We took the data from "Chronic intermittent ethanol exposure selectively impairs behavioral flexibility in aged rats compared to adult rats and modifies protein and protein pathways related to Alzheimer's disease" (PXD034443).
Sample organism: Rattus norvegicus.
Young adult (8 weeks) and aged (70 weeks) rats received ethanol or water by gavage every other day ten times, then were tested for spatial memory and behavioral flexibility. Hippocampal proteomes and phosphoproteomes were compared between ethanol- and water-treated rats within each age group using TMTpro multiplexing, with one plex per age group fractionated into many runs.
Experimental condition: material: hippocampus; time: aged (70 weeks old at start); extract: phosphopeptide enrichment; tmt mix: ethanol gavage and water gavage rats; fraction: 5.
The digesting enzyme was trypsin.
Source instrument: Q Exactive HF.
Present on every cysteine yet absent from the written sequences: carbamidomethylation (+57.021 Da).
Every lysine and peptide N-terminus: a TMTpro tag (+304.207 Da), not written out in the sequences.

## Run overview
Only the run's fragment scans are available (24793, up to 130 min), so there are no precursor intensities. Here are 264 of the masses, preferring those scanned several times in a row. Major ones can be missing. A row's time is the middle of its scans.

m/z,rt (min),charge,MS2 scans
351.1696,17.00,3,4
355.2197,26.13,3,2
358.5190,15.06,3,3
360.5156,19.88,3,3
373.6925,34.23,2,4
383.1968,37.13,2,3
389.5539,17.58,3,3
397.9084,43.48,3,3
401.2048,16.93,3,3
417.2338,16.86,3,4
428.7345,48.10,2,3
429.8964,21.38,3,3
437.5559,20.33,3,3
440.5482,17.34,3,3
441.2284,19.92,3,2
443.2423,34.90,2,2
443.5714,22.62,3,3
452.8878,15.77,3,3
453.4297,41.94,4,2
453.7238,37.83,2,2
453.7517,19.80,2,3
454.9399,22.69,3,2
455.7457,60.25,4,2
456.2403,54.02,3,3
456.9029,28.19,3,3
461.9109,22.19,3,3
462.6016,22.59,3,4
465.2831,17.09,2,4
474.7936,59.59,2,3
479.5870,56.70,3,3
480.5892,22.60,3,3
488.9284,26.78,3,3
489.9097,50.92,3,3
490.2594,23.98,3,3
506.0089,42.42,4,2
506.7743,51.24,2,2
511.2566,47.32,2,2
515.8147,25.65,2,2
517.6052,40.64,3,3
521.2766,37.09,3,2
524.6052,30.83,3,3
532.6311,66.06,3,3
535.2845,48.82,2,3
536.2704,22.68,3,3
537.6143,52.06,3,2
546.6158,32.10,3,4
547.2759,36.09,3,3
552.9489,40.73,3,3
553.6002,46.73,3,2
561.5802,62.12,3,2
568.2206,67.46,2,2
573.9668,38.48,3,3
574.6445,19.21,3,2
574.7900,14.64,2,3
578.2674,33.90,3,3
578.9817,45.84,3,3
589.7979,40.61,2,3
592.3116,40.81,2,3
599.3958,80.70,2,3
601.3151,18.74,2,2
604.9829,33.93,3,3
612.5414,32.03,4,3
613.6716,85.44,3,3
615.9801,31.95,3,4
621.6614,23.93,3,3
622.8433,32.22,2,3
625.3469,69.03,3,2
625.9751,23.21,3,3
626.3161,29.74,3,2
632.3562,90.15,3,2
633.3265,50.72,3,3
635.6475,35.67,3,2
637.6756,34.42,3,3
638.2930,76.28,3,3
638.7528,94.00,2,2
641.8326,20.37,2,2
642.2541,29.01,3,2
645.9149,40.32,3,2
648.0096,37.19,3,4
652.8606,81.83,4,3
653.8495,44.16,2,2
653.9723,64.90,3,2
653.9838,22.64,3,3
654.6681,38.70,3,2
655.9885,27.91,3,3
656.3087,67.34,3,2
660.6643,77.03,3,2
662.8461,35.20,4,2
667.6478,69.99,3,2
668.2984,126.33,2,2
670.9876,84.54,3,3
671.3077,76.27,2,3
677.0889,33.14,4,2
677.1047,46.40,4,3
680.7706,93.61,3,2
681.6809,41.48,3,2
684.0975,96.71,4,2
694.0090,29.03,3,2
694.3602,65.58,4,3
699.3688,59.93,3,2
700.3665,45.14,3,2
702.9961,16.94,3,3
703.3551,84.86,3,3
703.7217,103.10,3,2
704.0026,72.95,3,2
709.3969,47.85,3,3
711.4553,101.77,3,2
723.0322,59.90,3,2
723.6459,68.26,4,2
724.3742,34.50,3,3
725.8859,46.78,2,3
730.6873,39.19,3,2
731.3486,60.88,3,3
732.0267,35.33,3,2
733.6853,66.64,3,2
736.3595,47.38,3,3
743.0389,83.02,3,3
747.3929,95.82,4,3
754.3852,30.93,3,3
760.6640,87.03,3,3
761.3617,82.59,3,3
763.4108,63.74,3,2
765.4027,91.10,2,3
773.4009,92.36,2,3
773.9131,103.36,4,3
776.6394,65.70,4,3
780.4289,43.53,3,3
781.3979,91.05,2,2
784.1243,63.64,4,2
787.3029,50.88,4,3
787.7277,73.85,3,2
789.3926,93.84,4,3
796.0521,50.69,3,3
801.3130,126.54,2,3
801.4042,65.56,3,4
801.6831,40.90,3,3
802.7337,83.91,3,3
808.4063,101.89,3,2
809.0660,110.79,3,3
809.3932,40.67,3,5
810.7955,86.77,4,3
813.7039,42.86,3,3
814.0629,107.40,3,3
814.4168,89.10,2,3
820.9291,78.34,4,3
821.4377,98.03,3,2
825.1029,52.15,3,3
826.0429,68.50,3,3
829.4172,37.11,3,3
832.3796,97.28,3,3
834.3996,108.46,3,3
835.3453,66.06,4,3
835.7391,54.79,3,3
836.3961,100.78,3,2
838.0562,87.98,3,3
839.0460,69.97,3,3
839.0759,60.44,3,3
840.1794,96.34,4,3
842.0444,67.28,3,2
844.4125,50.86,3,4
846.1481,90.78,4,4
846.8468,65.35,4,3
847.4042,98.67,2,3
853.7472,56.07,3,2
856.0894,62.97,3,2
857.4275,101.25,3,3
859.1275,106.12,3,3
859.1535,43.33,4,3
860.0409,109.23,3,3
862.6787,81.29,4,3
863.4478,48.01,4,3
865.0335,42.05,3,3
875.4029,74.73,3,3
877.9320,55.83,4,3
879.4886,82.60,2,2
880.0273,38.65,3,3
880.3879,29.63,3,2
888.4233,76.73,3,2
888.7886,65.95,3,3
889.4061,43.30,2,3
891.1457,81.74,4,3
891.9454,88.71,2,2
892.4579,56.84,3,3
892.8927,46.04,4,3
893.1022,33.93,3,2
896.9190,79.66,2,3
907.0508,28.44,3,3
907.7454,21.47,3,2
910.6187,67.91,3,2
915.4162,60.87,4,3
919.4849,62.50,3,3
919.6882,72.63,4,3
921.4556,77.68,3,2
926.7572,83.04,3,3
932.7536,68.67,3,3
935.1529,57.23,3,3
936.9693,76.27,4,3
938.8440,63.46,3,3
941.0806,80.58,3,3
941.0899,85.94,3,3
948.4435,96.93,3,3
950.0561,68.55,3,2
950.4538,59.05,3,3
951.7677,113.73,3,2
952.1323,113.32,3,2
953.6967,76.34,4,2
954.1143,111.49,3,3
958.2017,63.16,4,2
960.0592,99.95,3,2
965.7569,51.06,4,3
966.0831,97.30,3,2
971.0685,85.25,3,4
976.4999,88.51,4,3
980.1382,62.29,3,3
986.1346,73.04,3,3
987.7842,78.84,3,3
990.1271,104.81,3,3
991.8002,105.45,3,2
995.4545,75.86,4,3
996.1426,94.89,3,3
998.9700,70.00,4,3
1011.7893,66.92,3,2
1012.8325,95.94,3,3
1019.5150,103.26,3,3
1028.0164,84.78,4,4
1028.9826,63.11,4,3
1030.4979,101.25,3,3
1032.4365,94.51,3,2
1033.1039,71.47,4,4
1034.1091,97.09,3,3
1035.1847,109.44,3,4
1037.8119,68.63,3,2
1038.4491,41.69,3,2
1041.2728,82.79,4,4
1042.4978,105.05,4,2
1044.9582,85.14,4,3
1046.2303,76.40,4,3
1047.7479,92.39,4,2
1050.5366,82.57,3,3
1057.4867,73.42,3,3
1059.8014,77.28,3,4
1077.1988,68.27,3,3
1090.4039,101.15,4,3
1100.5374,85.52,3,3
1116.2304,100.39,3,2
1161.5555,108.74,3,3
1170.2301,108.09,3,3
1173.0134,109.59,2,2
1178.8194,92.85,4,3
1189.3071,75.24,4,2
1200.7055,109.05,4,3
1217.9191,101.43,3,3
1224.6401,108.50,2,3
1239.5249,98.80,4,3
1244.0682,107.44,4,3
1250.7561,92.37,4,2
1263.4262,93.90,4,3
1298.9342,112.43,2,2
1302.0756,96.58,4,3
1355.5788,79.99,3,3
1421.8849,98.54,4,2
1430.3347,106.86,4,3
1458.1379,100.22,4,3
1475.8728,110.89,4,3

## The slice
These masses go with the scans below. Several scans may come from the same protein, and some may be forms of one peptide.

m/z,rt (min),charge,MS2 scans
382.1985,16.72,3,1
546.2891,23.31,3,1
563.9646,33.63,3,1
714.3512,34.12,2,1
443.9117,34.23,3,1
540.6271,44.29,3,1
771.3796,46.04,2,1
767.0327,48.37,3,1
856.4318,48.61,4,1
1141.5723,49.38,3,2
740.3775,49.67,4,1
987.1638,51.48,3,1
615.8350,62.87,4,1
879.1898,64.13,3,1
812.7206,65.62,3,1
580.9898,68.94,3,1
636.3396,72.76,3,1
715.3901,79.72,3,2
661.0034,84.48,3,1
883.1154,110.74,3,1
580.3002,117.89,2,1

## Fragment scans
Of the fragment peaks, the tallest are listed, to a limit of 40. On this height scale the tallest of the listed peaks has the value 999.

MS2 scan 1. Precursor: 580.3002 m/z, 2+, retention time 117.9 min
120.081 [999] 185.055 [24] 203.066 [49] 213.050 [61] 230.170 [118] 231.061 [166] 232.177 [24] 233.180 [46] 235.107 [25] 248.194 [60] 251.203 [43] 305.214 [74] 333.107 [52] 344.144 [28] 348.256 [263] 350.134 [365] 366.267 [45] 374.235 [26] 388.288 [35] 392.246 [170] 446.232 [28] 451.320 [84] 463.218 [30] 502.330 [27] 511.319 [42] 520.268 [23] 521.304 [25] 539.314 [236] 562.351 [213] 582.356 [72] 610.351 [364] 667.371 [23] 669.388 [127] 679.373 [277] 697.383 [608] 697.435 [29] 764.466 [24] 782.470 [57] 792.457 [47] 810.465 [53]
Candidate: SFASLFS(-18.01)D
Match probability: 65%
Next best: SFASLFSD(-18.01), 25%
Too few site-determining ions to place the modification firmly.
Annotated peaks, taking the likeliest candidate: immonium F = 120.081, b4 = 697.383, y3 = 350.134, b3 = 610.351, b4-18 = 679.373, b2 = 539.314, b1 = 392.246, a4 = 669.388, tag ion = 305.214, a3 = 582.356, a5 = 782.470, b5 = 810.465, y2 = 203.066, b5-18 = 792.457, a2 = 511.319, y4 = 463.218, b2-18 = 521.304, y2-18 = 185.055

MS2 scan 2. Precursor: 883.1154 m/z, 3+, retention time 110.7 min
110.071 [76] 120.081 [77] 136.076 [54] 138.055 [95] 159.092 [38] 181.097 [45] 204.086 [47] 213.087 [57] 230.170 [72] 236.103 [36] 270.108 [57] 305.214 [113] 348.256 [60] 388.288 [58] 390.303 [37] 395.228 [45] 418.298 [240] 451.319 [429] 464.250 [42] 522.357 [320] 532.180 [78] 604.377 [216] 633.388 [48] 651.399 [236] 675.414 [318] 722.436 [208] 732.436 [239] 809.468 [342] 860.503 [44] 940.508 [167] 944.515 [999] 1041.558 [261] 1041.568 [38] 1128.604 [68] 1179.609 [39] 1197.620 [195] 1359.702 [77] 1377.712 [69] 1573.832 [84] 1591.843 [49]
Candidate: LWAGPDPSS(+79.97)PTLTMSAEAK
Match probability: 90%
Next best: none
Annotated peaks: b6 = 944.515, y1 = 451.319, y5 = 809.468, y2 = 522.357, b3 = 675.414, y7 = 1041.558, b1 = 418.298, b4 = 732.436, y3 = 651.399, b2 = 604.377, y4 = 722.436, b9-98 = 1197.620, y6 = 940.508, tag ion = 305.214, b8 = 1128.604, GPD internal = 270.108, PD internal = 213.087, y3-18 = 633.388, immonium W = 159.092, b7 = 1041.568, a1 = 390.303

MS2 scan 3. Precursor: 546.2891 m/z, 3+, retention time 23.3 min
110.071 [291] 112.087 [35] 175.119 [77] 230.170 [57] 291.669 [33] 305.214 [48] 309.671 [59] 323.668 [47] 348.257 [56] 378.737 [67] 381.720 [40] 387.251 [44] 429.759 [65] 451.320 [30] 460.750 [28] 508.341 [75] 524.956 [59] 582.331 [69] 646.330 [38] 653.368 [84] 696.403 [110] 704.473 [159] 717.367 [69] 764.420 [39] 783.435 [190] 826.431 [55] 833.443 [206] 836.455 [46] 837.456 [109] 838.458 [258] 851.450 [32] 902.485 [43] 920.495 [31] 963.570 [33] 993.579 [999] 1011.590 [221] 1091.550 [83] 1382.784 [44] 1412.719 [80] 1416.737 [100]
Candidate: M(+15.99)GHAHSGMGK
Match probability: 99%
Next best: none
Annotated peaks: immonium H = 110.071, y5 = 783.435, y4 = 696.403, b4-64 = 653.368, y2 = 508.341, b3-64 = 582.331, b4 = 717.367, precursor-64^3 = 524.956, tag ion = 305.214, b3^2 = 323.668, y6-18 = 902.485, b3 = 646.330, y6 = 920.495, y1 = 451.320, y6^2 = 460.750

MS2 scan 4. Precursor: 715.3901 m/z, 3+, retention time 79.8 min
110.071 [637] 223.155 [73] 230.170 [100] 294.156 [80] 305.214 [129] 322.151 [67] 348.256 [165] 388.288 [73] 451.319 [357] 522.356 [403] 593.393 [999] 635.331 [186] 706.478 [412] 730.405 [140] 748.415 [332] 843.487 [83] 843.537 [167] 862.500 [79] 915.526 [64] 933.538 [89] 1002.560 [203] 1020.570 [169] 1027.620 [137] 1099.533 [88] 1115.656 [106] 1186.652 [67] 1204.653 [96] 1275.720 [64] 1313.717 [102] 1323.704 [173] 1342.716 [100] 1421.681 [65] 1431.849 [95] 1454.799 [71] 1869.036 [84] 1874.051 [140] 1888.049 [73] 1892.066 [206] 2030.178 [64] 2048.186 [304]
Candidate: SSSS(+79.97)LLASPSHIAAK
Match probability: 30%
Next best: SSS(+79.97)SLLASPSHIAAK, 25%; SS(+79.97)SSLLASPSHIAAK, 25%; S(+79.97)SSSLLASPSHIAAK, 10%
Too few site-determining ions to place the modification firmly.
Annotated peaks, taking the likeliest candidate: y3 = 593.393, immonium H = 110.071, y4 = 706.478, y2 = 522.356, y1 = 451.319, b5-98 = 748.415, b4-98 = 635.331, y5 = 843.537, y7 = 1027.620, tag ion = 305.214, b8-18 = 1099.533, PSH internal = 322.151

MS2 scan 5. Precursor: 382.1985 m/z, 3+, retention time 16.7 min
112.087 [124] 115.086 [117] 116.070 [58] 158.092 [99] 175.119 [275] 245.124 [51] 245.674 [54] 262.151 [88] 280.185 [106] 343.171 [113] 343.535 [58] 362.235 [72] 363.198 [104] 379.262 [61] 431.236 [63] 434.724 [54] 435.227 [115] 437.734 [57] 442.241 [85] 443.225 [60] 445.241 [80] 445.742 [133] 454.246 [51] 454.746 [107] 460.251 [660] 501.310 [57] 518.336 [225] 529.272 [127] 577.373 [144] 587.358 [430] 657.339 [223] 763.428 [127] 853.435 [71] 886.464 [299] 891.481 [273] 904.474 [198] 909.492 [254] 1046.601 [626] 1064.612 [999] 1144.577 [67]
Candidate: GRS(+79.97)PTSR
Match probability: 99%
Next best: none
Annotated peaks: y4 = 460.251, b3-98 = 587.358, y1 = 175.119, b2 = 518.336, a3 = 657.339, y5-98 = 529.272, immonium R-17 = 112.087, b3^2 = 343.171, y3 = 363.198, y1-17 = 158.092, y2 = 262.151, y4-18 = 442.241, b1 = 362.235, precursor = 1144.577, y4-17 = 443.225, b2-17 = 501.310, y2-17 = 245.124

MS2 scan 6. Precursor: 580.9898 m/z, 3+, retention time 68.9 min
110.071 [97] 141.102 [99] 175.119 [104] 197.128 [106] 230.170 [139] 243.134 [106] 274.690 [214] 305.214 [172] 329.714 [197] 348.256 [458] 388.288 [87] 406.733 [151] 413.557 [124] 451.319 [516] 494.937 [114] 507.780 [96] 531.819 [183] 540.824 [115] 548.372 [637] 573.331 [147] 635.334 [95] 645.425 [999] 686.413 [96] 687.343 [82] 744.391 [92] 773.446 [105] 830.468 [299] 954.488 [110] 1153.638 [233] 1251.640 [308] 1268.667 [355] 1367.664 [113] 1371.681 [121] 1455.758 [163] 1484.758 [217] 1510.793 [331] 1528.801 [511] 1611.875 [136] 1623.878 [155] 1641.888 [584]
Candidate: QAS(+79.97)ISGPAPPK
Match probability: 90%
Next best: QASIS(+79.97)GPAPPK, 10%
Too few site-determining ions to place the modification firmly.
Annotated peaks, taking the likeliest candidate: y3 = 645.425, y2 = 548.372, y1 = 451.319, b6-98 = 830.468, y2^2 = 274.690, tag ion = 305.214, b3-98 = 573.331, b5-98 = 773.446, b4-98 = 686.413

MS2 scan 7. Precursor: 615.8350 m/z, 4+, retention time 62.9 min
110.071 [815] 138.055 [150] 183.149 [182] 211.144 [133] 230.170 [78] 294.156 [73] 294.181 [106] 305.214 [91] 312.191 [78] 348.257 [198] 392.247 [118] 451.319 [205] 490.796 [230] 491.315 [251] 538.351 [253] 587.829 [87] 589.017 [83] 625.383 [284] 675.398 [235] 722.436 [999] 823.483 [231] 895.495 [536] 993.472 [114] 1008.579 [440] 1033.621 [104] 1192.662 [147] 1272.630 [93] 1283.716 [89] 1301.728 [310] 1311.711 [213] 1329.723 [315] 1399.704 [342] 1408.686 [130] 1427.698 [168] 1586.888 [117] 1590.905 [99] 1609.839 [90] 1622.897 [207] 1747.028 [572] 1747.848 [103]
Candidate: SVPSHT(+79.97)LPSHPLTPSSK
Match probability: 90%
Next best: SVPS(+79.97)HTLPSHPLTPSSK, 10%
Too few site-determining ions to place the modification firmly.
Annotated peaks, taking the likeliest candidate: y4 = 722.436, immonium H = 110.071, b6-98 = 895.495, b7-98 = 1008.579, a10 = 1399.704, b10-98 = 1329.723, y3 = 625.383, y2 = 538.351, b2 = 491.315, b4 = 675.398, y5 = 823.483, y1 = 451.319, LP-28 internal = 183.149, b10 = 1427.698, b9-98 = 1192.662, LP internal = 211.144, b1 = 392.247, b6 = 993.472, PLT-18 internal = 294.181, y7 = 1033.621, b9-18 = 1272.630, tag ion = 305.214, PLT internal = 312.191

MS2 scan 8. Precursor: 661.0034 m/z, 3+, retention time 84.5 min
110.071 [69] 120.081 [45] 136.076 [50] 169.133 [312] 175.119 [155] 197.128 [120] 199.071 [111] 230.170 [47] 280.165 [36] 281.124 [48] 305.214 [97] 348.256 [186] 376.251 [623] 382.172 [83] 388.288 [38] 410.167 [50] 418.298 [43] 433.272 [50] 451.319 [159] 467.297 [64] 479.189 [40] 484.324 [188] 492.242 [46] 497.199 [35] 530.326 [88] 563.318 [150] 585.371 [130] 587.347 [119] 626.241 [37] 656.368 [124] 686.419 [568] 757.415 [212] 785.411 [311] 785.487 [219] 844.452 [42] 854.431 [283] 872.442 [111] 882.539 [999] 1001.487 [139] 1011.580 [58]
Candidate: APGGS(+79.97)ESEPVTTPVLR
Match probability: 80%
Next best: APGGSES(+79.97)EPVTTPVLR, 20%
Too few site-determining ions to place the modification firmly.
Annotated peaks, taking the likeliest candidate: y8 = 882.539, b1 = 376.251, y6 = 686.419, PV-28 internal = 169.133, b6-98 = 785.411, y7 = 785.487, y4 = 484.324, a1 = 348.256, y1 = 175.119, b8-98 = 1001.487, y5 = 585.371, b5-98 = 656.368, PV internal = 197.128, b4 = 587.347, b7-98 = 872.442, tag ion = 305.214, b3 = 530.326, y4-17 = 467.297, y9 = 1011.580

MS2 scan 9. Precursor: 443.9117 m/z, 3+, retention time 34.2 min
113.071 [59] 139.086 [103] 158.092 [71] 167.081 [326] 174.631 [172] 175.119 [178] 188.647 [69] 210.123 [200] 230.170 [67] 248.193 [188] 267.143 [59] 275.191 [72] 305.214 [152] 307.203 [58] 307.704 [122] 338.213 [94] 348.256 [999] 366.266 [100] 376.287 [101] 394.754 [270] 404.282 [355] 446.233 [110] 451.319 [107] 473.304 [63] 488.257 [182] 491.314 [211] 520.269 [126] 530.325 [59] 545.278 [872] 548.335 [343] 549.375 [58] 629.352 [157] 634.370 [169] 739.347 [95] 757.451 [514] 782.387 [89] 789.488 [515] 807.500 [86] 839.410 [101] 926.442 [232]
Candidate: VSGAS(-18.01)PGGQQR
Match probability: 85%
Next best: none
Annotated peaks: y5 = 545.278, b1 = 404.282, b3 = 548.335, y10 = 926.442, b2 = 491.314, y4 = 488.257, y1 = 175.119, tag ion = 305.214, a1 = 376.287, y9 = 839.410, y8 = 782.387, y1-17 = 158.092, b2-18 = 473.304, b3-18 = 530.325

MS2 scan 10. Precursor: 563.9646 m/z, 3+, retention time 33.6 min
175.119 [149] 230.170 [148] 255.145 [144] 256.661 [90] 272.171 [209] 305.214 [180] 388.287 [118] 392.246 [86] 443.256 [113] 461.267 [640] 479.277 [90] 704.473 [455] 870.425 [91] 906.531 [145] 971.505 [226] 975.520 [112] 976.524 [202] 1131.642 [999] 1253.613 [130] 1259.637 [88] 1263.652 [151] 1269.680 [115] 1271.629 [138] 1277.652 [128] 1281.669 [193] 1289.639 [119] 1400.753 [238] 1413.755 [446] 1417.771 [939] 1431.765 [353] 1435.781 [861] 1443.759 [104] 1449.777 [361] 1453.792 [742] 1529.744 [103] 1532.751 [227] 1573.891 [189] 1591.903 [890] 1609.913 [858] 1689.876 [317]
Candidate: SS(+79.97)PQSDKPR
Match probability: 98%
Next best: none
Annotated peaks: y7 = 1131.642, b2-98 = 461.267, y3 = 704.473, precursor = 1689.876, y2 = 272.171, tag ion = 305.214, y1 = 175.119, y5 = 906.531, y2-17 = 255.145, b1 = 392.246

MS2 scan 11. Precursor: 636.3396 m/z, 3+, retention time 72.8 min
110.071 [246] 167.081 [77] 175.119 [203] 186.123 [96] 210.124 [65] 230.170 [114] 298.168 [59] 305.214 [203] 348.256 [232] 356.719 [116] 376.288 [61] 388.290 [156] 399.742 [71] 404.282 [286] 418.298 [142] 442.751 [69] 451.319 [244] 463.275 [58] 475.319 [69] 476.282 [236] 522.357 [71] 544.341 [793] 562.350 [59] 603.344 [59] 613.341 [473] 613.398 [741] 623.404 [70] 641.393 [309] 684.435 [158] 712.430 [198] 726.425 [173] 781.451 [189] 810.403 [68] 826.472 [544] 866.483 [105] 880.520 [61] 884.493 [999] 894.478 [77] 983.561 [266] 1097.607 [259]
Candidate: VAS(+79.97)PANVGTLHTLSR
Match probability: 99%
Next best: none
Annotated peaks: y8 = 884.493, b3-98 = 544.341, b6-98 = 826.472, y5 = 613.341, b4-98 = 641.393, b1 = 404.282, y9 = 983.561, y10 = 1097.607, immonium H = 110.071, y4 = 476.282, tag ion = 305.214, y1 = 175.119, b5-98 = 712.430, y6 = 726.425, y8-18 = 866.483, b2 = 475.319, y8^2 = 442.751, b5 = 810.403, a1 = 376.288, y5-18^2 = 298.168

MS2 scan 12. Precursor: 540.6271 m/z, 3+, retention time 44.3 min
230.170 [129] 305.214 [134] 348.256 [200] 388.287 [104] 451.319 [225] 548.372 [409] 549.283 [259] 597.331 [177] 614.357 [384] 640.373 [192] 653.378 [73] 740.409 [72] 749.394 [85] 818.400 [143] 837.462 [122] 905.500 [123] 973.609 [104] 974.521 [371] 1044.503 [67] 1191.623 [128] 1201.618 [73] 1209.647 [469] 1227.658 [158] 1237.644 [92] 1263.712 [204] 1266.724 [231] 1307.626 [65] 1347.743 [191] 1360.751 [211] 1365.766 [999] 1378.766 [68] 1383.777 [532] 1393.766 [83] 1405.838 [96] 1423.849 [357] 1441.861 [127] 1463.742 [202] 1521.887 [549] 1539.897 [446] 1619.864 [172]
Candidate: EDLSRS(+79.97)PK
Match probability: 98%
Next best: none
Annotated peaks: y2 = 548.372, b6-98 = 974.521, b2 = 549.283, y1 = 451.319, precursor = 1619.864, tag ion = 305.214, b5 = 905.500, y6-98 = 973.609, b4 = 749.394

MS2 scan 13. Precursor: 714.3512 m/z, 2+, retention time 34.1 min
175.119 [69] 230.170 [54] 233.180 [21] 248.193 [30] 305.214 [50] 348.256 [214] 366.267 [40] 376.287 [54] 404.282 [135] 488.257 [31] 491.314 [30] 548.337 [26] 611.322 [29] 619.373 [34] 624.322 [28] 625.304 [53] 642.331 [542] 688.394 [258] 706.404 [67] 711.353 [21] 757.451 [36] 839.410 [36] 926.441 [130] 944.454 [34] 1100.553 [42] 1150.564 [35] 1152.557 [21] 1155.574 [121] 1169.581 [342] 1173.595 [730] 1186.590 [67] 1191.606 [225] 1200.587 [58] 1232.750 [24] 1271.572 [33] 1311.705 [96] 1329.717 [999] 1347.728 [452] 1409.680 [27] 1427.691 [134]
Compared with scan 9, the neutral mass is about 97.97 Da heavier. The peaks in common include that scan's b1, b2, b3, y1 and y4.
Candidate: VSGAS(+79.97)PGGQQR
Match probability: 99%
Next best: none
Annotated peaks: y6 = 642.331, b5-98 = 688.394, b1 = 404.282, precursor = 1427.691, y10-98 = 926.441, y1 = 175.119, a1 = 376.287, y6-17 = 625.304, tag ion = 305.214, y9-98 = 839.410, b4 = 619.373, y4 = 488.257, b2 = 491.314, b3 = 548.337, y7-98 = 711.353

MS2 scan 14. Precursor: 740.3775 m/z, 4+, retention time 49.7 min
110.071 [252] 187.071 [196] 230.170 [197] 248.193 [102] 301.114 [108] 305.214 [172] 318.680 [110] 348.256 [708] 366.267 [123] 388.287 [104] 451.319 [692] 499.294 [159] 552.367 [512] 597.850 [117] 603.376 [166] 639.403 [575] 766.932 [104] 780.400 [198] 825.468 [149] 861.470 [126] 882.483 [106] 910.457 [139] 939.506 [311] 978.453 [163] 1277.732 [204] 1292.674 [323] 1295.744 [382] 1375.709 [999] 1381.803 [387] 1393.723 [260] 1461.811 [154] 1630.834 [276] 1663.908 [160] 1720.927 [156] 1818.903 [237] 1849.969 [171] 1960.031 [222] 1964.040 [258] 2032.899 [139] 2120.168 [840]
Candidate: KTS(+79.97)GTETPSANGEAGGGESTK
Match probability: 50%
Next best: KT(+79.97)SGTETPSANGEAGGGESTK, 20%; KTSGT(+79.97)ETPSANGEAGGGESTK, 15%
Too few site-determining ions to place the modification firmly.
Annotated peaks, taking the likeliest candidate: b7-18 = 1375.709, y1 = 451.319, y3 = 639.403, y2 = 552.367, b7-98 = 1295.744, b6 = 1292.674, y7 = 939.506, b10-18 = 1630.834, b7 = 1393.723, b9-18^2 = 780.400, GE internal = 187.071, tag ion = 305.214, y5 = 825.468, b12^2 = 910.457, b12-98^2 = 861.470, b6-98^2 = 597.850, NGE internal = 301.114, y6 = 882.483

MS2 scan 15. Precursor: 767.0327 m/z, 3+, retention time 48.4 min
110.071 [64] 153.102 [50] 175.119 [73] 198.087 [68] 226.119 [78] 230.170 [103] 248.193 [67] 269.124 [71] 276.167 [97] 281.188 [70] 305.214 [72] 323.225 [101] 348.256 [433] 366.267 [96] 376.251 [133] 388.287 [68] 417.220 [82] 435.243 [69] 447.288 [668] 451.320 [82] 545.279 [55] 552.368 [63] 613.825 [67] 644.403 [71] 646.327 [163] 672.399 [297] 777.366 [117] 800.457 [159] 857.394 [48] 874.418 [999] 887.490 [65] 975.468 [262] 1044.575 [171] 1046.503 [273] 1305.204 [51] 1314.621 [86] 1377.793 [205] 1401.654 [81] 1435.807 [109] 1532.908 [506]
Candidate: AAPQQSAS(+79.97)QATPMTQGQGR
Match probability: 80%
Next best: AAPQQS(+79.97)ASQATPMTQGQGR, 15%
Too few site-determining ions to place the modification firmly.
Annotated peaks, taking the likeliest candidate: y8 = 874.418, b2 = 447.288, a1 = 348.256, b4 = 672.399, y10 = 1046.503, y9 = 975.468, y6 = 646.327, b5 = 800.457, b1 = 376.251, y7 = 777.366, y13-98 = 1314.621, y4 = 417.220, y14-98 = 1401.654, PQ internal = 226.119, y1 = 175.119, tag ion = 305.214, a4 = 644.403, b6 = 887.490, y5 = 545.279, y8-17 = 857.394

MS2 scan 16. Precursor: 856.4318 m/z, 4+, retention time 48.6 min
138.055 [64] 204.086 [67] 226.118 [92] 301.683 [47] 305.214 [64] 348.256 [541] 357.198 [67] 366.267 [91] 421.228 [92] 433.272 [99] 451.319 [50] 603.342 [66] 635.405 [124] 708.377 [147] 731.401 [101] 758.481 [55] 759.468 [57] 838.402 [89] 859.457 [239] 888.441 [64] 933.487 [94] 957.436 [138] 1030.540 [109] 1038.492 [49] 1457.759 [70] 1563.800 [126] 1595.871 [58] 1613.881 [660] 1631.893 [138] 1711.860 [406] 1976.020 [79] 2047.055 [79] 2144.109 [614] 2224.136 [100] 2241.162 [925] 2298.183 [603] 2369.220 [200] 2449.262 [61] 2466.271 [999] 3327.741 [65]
Candidate: QTS(+79.97)QQPAGPPAQQRPPPQGGPPQPGPGPQR
Match probability: 55%
Next best: QT(+79.97)SQQPAGPPAQQRPPPQGGPPQPGPGPQR, 35%
Too few site-determining ions to place the modification firmly.
Annotated peaks, taking the likeliest candidate: y25 = 2466.271, y22 = 2241.162, y21 = 2144.109, y23 = 2298.183, precursor^2 = 1711.860, b5-98 = 859.457, y24 = 2369.220, y7 = 708.377, b5 = 957.436, y16 = 1563.800, y10 = 1030.540, b4-98 = 731.401, y22-17 = 2224.136, b1 = 433.272, y9 = 933.487, QP internal = 226.118, y20 = 2047.055, y19 = 1976.020, b3-98 = 603.342, tag ion = 305.214, y25-17 = 2449.262

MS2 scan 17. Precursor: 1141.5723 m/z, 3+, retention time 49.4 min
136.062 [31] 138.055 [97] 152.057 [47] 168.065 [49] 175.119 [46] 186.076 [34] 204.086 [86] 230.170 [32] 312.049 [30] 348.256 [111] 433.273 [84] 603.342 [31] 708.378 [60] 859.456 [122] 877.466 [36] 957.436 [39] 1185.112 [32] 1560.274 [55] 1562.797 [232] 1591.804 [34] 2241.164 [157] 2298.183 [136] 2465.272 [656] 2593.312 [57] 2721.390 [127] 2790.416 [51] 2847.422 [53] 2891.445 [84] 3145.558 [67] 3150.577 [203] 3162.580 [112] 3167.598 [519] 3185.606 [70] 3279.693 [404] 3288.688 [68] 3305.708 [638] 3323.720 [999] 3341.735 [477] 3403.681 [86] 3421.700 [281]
Candidate: QTS(+79.97)QQPAGPPAQQRPPPQGGPPQPGPGPQR
Match probability: 60%
Next best: QT(+79.97)SQQPAGPPAQQRPPPQGGPPQPGPGPQR, 25%
Too few site-determining ions to place the modification firmly.
Annotated peaks, taking the likeliest candidate: y22 = 2241.164, y23 = 2298.183, b5-98 = 859.456, b1 = 433.273, y7 = 708.378, y1 = 175.119, b5 = 957.436, y24^2 = 1185.112, b3-98 = 603.342

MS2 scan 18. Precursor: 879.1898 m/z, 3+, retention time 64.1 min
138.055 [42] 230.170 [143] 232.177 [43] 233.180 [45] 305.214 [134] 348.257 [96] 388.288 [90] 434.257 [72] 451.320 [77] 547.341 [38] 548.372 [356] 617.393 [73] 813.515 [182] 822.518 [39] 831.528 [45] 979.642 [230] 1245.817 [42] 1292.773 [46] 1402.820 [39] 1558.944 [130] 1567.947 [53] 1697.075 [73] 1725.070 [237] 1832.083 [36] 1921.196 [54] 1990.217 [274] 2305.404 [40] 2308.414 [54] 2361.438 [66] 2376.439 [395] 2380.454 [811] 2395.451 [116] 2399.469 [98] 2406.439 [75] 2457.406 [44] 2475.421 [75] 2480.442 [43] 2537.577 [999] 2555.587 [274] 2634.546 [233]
Candidate: EIKPSEKPVS(+79.97)PK
Match probability: 99%
Next best: none
Annotated peaks: y2 = 548.372, b10-98 = 1990.217, b7 = 1725.070, b3 = 979.642, y5-98 = 813.515, tag ion = 305.214, y9-98 = 1558.944, y1 = 451.320, a7 = 1697.075, y3-98 = 617.393, b1 = 434.257, b9 = 1921.196, b6 = 1292.773, y6-98 = 1245.817, b2 = 547.341

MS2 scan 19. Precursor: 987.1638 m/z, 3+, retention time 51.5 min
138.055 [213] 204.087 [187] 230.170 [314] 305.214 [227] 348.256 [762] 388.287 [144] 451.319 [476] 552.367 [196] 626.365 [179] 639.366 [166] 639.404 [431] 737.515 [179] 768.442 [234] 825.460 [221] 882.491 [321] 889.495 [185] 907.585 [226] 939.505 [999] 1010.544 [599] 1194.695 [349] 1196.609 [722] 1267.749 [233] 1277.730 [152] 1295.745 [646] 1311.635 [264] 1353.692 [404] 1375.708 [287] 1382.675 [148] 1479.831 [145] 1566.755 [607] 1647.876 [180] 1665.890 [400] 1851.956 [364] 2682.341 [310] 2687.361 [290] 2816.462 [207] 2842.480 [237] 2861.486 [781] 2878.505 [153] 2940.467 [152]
Candidate: KT(+79.97)SGTETPSAN(+0.98)GEAGGGESTK
Match probability: 90%
Next best: none
Annotated peaks: y7 = 939.505, y10 = 1196.609, b7-98 = 1295.745, y14 = 1566.755, y8 = 1010.544, y1 = 451.319, y3 = 639.404, b11-98 = 1665.890, b13-98 = 1851.956, b6-98 = 1194.695, y6 = 882.491, b7-18 = 1375.708, y11 = 1311.635, y4 = 768.442, tag ion = 305.214, b3-98 = 907.585, y5 = 825.460, y2 = 552.367, b1 = 737.515, y12 = 1382.675, b9-98 = 1479.831

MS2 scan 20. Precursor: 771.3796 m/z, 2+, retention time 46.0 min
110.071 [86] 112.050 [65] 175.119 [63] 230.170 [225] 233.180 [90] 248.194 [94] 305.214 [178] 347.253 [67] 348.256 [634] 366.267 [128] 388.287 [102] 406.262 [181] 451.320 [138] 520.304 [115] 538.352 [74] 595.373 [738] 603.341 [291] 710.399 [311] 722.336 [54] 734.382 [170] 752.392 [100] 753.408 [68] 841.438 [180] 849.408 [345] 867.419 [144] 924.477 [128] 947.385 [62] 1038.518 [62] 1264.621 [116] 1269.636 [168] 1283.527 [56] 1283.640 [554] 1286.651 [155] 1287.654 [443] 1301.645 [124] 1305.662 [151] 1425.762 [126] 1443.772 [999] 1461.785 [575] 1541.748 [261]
Candidate: no reliable match

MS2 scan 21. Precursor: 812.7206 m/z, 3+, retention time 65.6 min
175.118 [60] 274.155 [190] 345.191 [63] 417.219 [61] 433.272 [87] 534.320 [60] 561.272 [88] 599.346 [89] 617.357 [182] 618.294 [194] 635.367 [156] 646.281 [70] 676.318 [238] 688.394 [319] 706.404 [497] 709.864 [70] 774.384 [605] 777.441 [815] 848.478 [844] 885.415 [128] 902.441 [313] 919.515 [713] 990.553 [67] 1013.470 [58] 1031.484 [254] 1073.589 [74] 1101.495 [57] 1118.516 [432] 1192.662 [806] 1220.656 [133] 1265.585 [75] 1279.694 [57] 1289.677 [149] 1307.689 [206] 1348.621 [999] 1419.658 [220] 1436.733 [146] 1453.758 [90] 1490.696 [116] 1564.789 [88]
Candidate: QTTAAAAAT(+79.97)FSEQVGGGSGGAGR
Match probability: 99%
Next best: none
Annotated peaks: y15-98 = 1348.621, b6 = 848.478, b5 = 777.441, b7 = 919.515, y10 = 774.384, b4 = 706.404, y13 = 1118.516, b4-18 = 688.394, y11 = 902.441, y12 = 1031.484, y16-98 = 1419.658, b11-98 = 1307.689, y8 = 618.294, b3-18 = 617.357, b3 = 635.367, b12-98 = 1436.733, b10-98 = 1220.656, y11-17 = 885.415, y17-98 = 1490.696, y7 = 561.272, b13-98 = 1564.789, b1 = 433.272, y14 = 1265.585, b9-98 = 1073.589, b8 = 990.553, y5 = 417.219, y1 = 175.118, b2 = 534.320, y12-18 = 1013.470, y13-17 = 1101.495

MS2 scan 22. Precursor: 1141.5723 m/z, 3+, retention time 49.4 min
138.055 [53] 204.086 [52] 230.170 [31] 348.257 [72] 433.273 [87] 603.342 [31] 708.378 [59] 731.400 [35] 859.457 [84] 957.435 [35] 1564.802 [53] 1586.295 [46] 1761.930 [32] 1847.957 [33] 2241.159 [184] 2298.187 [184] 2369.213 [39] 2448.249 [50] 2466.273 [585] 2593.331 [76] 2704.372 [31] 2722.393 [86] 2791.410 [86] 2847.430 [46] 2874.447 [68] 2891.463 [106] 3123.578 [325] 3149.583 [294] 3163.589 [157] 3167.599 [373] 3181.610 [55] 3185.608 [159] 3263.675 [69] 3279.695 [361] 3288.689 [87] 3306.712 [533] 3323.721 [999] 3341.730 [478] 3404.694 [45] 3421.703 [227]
Candidate: QTS(+79.97)QQPAGPPAQQRPPPQGGPPQPGPGPQR
Match probability: 70%
Next best: QT(+79.97)SQQPAGPPAQQRPPPQGGPPQPGPGPQR, 20%
Too few site-determining ions to place the modification firmly.
Annotated peaks, taking the likeliest candidate: y25 = 2466.273, y23 = 2298.187, y22 = 2241.159, b1 = 433.273, y27 = 2722.393, y28-98 = 2791.410, b5-98 = 859.457, y7 = 708.378, y24 = 2369.213, b5 = 957.435, b4-98 = 731.400, y18 = 1847.957, b14-98 = 1761.930, b3-98 = 603.342

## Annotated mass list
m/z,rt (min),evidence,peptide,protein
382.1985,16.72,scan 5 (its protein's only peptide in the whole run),GRS(+79.97)PTSR,Pak6 (rests on one peptide)
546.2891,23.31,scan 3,M(+15.99)GHAHSGMGK,Syn1
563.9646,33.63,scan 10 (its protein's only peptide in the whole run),SS(+79.97)PQSDKPR,Dab1 (rests on one peptide)
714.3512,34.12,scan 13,VSGAS(+79.97)PGGQQR,Syn1
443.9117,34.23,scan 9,VSGAS(-18.01)PGGQQR,Syn1
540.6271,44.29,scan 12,EDLSRS(+79.97)PK,Arhgef7
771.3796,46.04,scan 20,unknown,-
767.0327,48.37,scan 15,AAPQQSAS(+79.97)QATPMTQGQGR (site uncertain),Syn1
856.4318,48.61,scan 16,QTS(+79.97)QQPAGPPAQQRPPPQGGPPQPGPGPQR (site uncertain),Syn1
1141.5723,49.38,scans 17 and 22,QTS(+79.97)QQPAGPPAQQRPPPQGGPPQPGPGPQR (site uncertain),Syn1
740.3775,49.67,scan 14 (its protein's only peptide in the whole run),KTS(+79.97)GTETPSANGEAGGGESTK (site uncertain),Dnajb12 (rests on one peptide)
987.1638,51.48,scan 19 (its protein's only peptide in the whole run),KT(+79.97)SGTETPSAN(+0.98)GEAGGGESTK,Dnajb12 (rests on one peptide)
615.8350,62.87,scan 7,SVPSHT(+79.97)LPSHPLTPSSK (site uncertain),Arhgef7
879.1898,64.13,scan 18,EIKPSEKPVS(+79.97)PK,Arhgef7
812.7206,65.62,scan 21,QTTAAAAAT(+79.97)FSEQVGGGSGGAGR,Syn1
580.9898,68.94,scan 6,QAS(+79.97)ISGPAPPK (site uncertain),Syn1
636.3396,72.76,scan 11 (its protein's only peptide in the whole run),VAS(+79.97)PANVGTLHTLSR,Smcr8 (rests on one peptide)
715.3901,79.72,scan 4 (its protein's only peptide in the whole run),SSSS(+79.97)LLASPSHIAAK (site uncertain),Esyt2 (rests on one peptide)
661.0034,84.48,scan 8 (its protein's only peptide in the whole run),APGGS(+79.97)ESEPVTTPVLR (site uncertain),Jph4 (rests on one peptide)
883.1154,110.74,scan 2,LWAGPDPSS(+79.97)PTLTMSAEAK,Zfp462
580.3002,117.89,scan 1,SFASLFS(-18.01)D (site uncertain),Syn1 (or a close relative)

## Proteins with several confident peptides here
- Scans 1, 3, 6, 9, 13, 15, 16, 17, 21 and 22: 7 peptides of Synapsin-1 (Syn1, P09951). These scans cover residues 86-108, 270-279, 445-474, 511-529, 564-585 and 697-704 of its 704 residues. 1 of the peptides could also come from a close relative.
- Scans 7, 12 and 18: 3 peptides of Rho guanine nucleotide exchange factor 7 (Arhgef7, O55043). These scans cover residues 62-73, 413-429 and 493-500 of its 646 residues.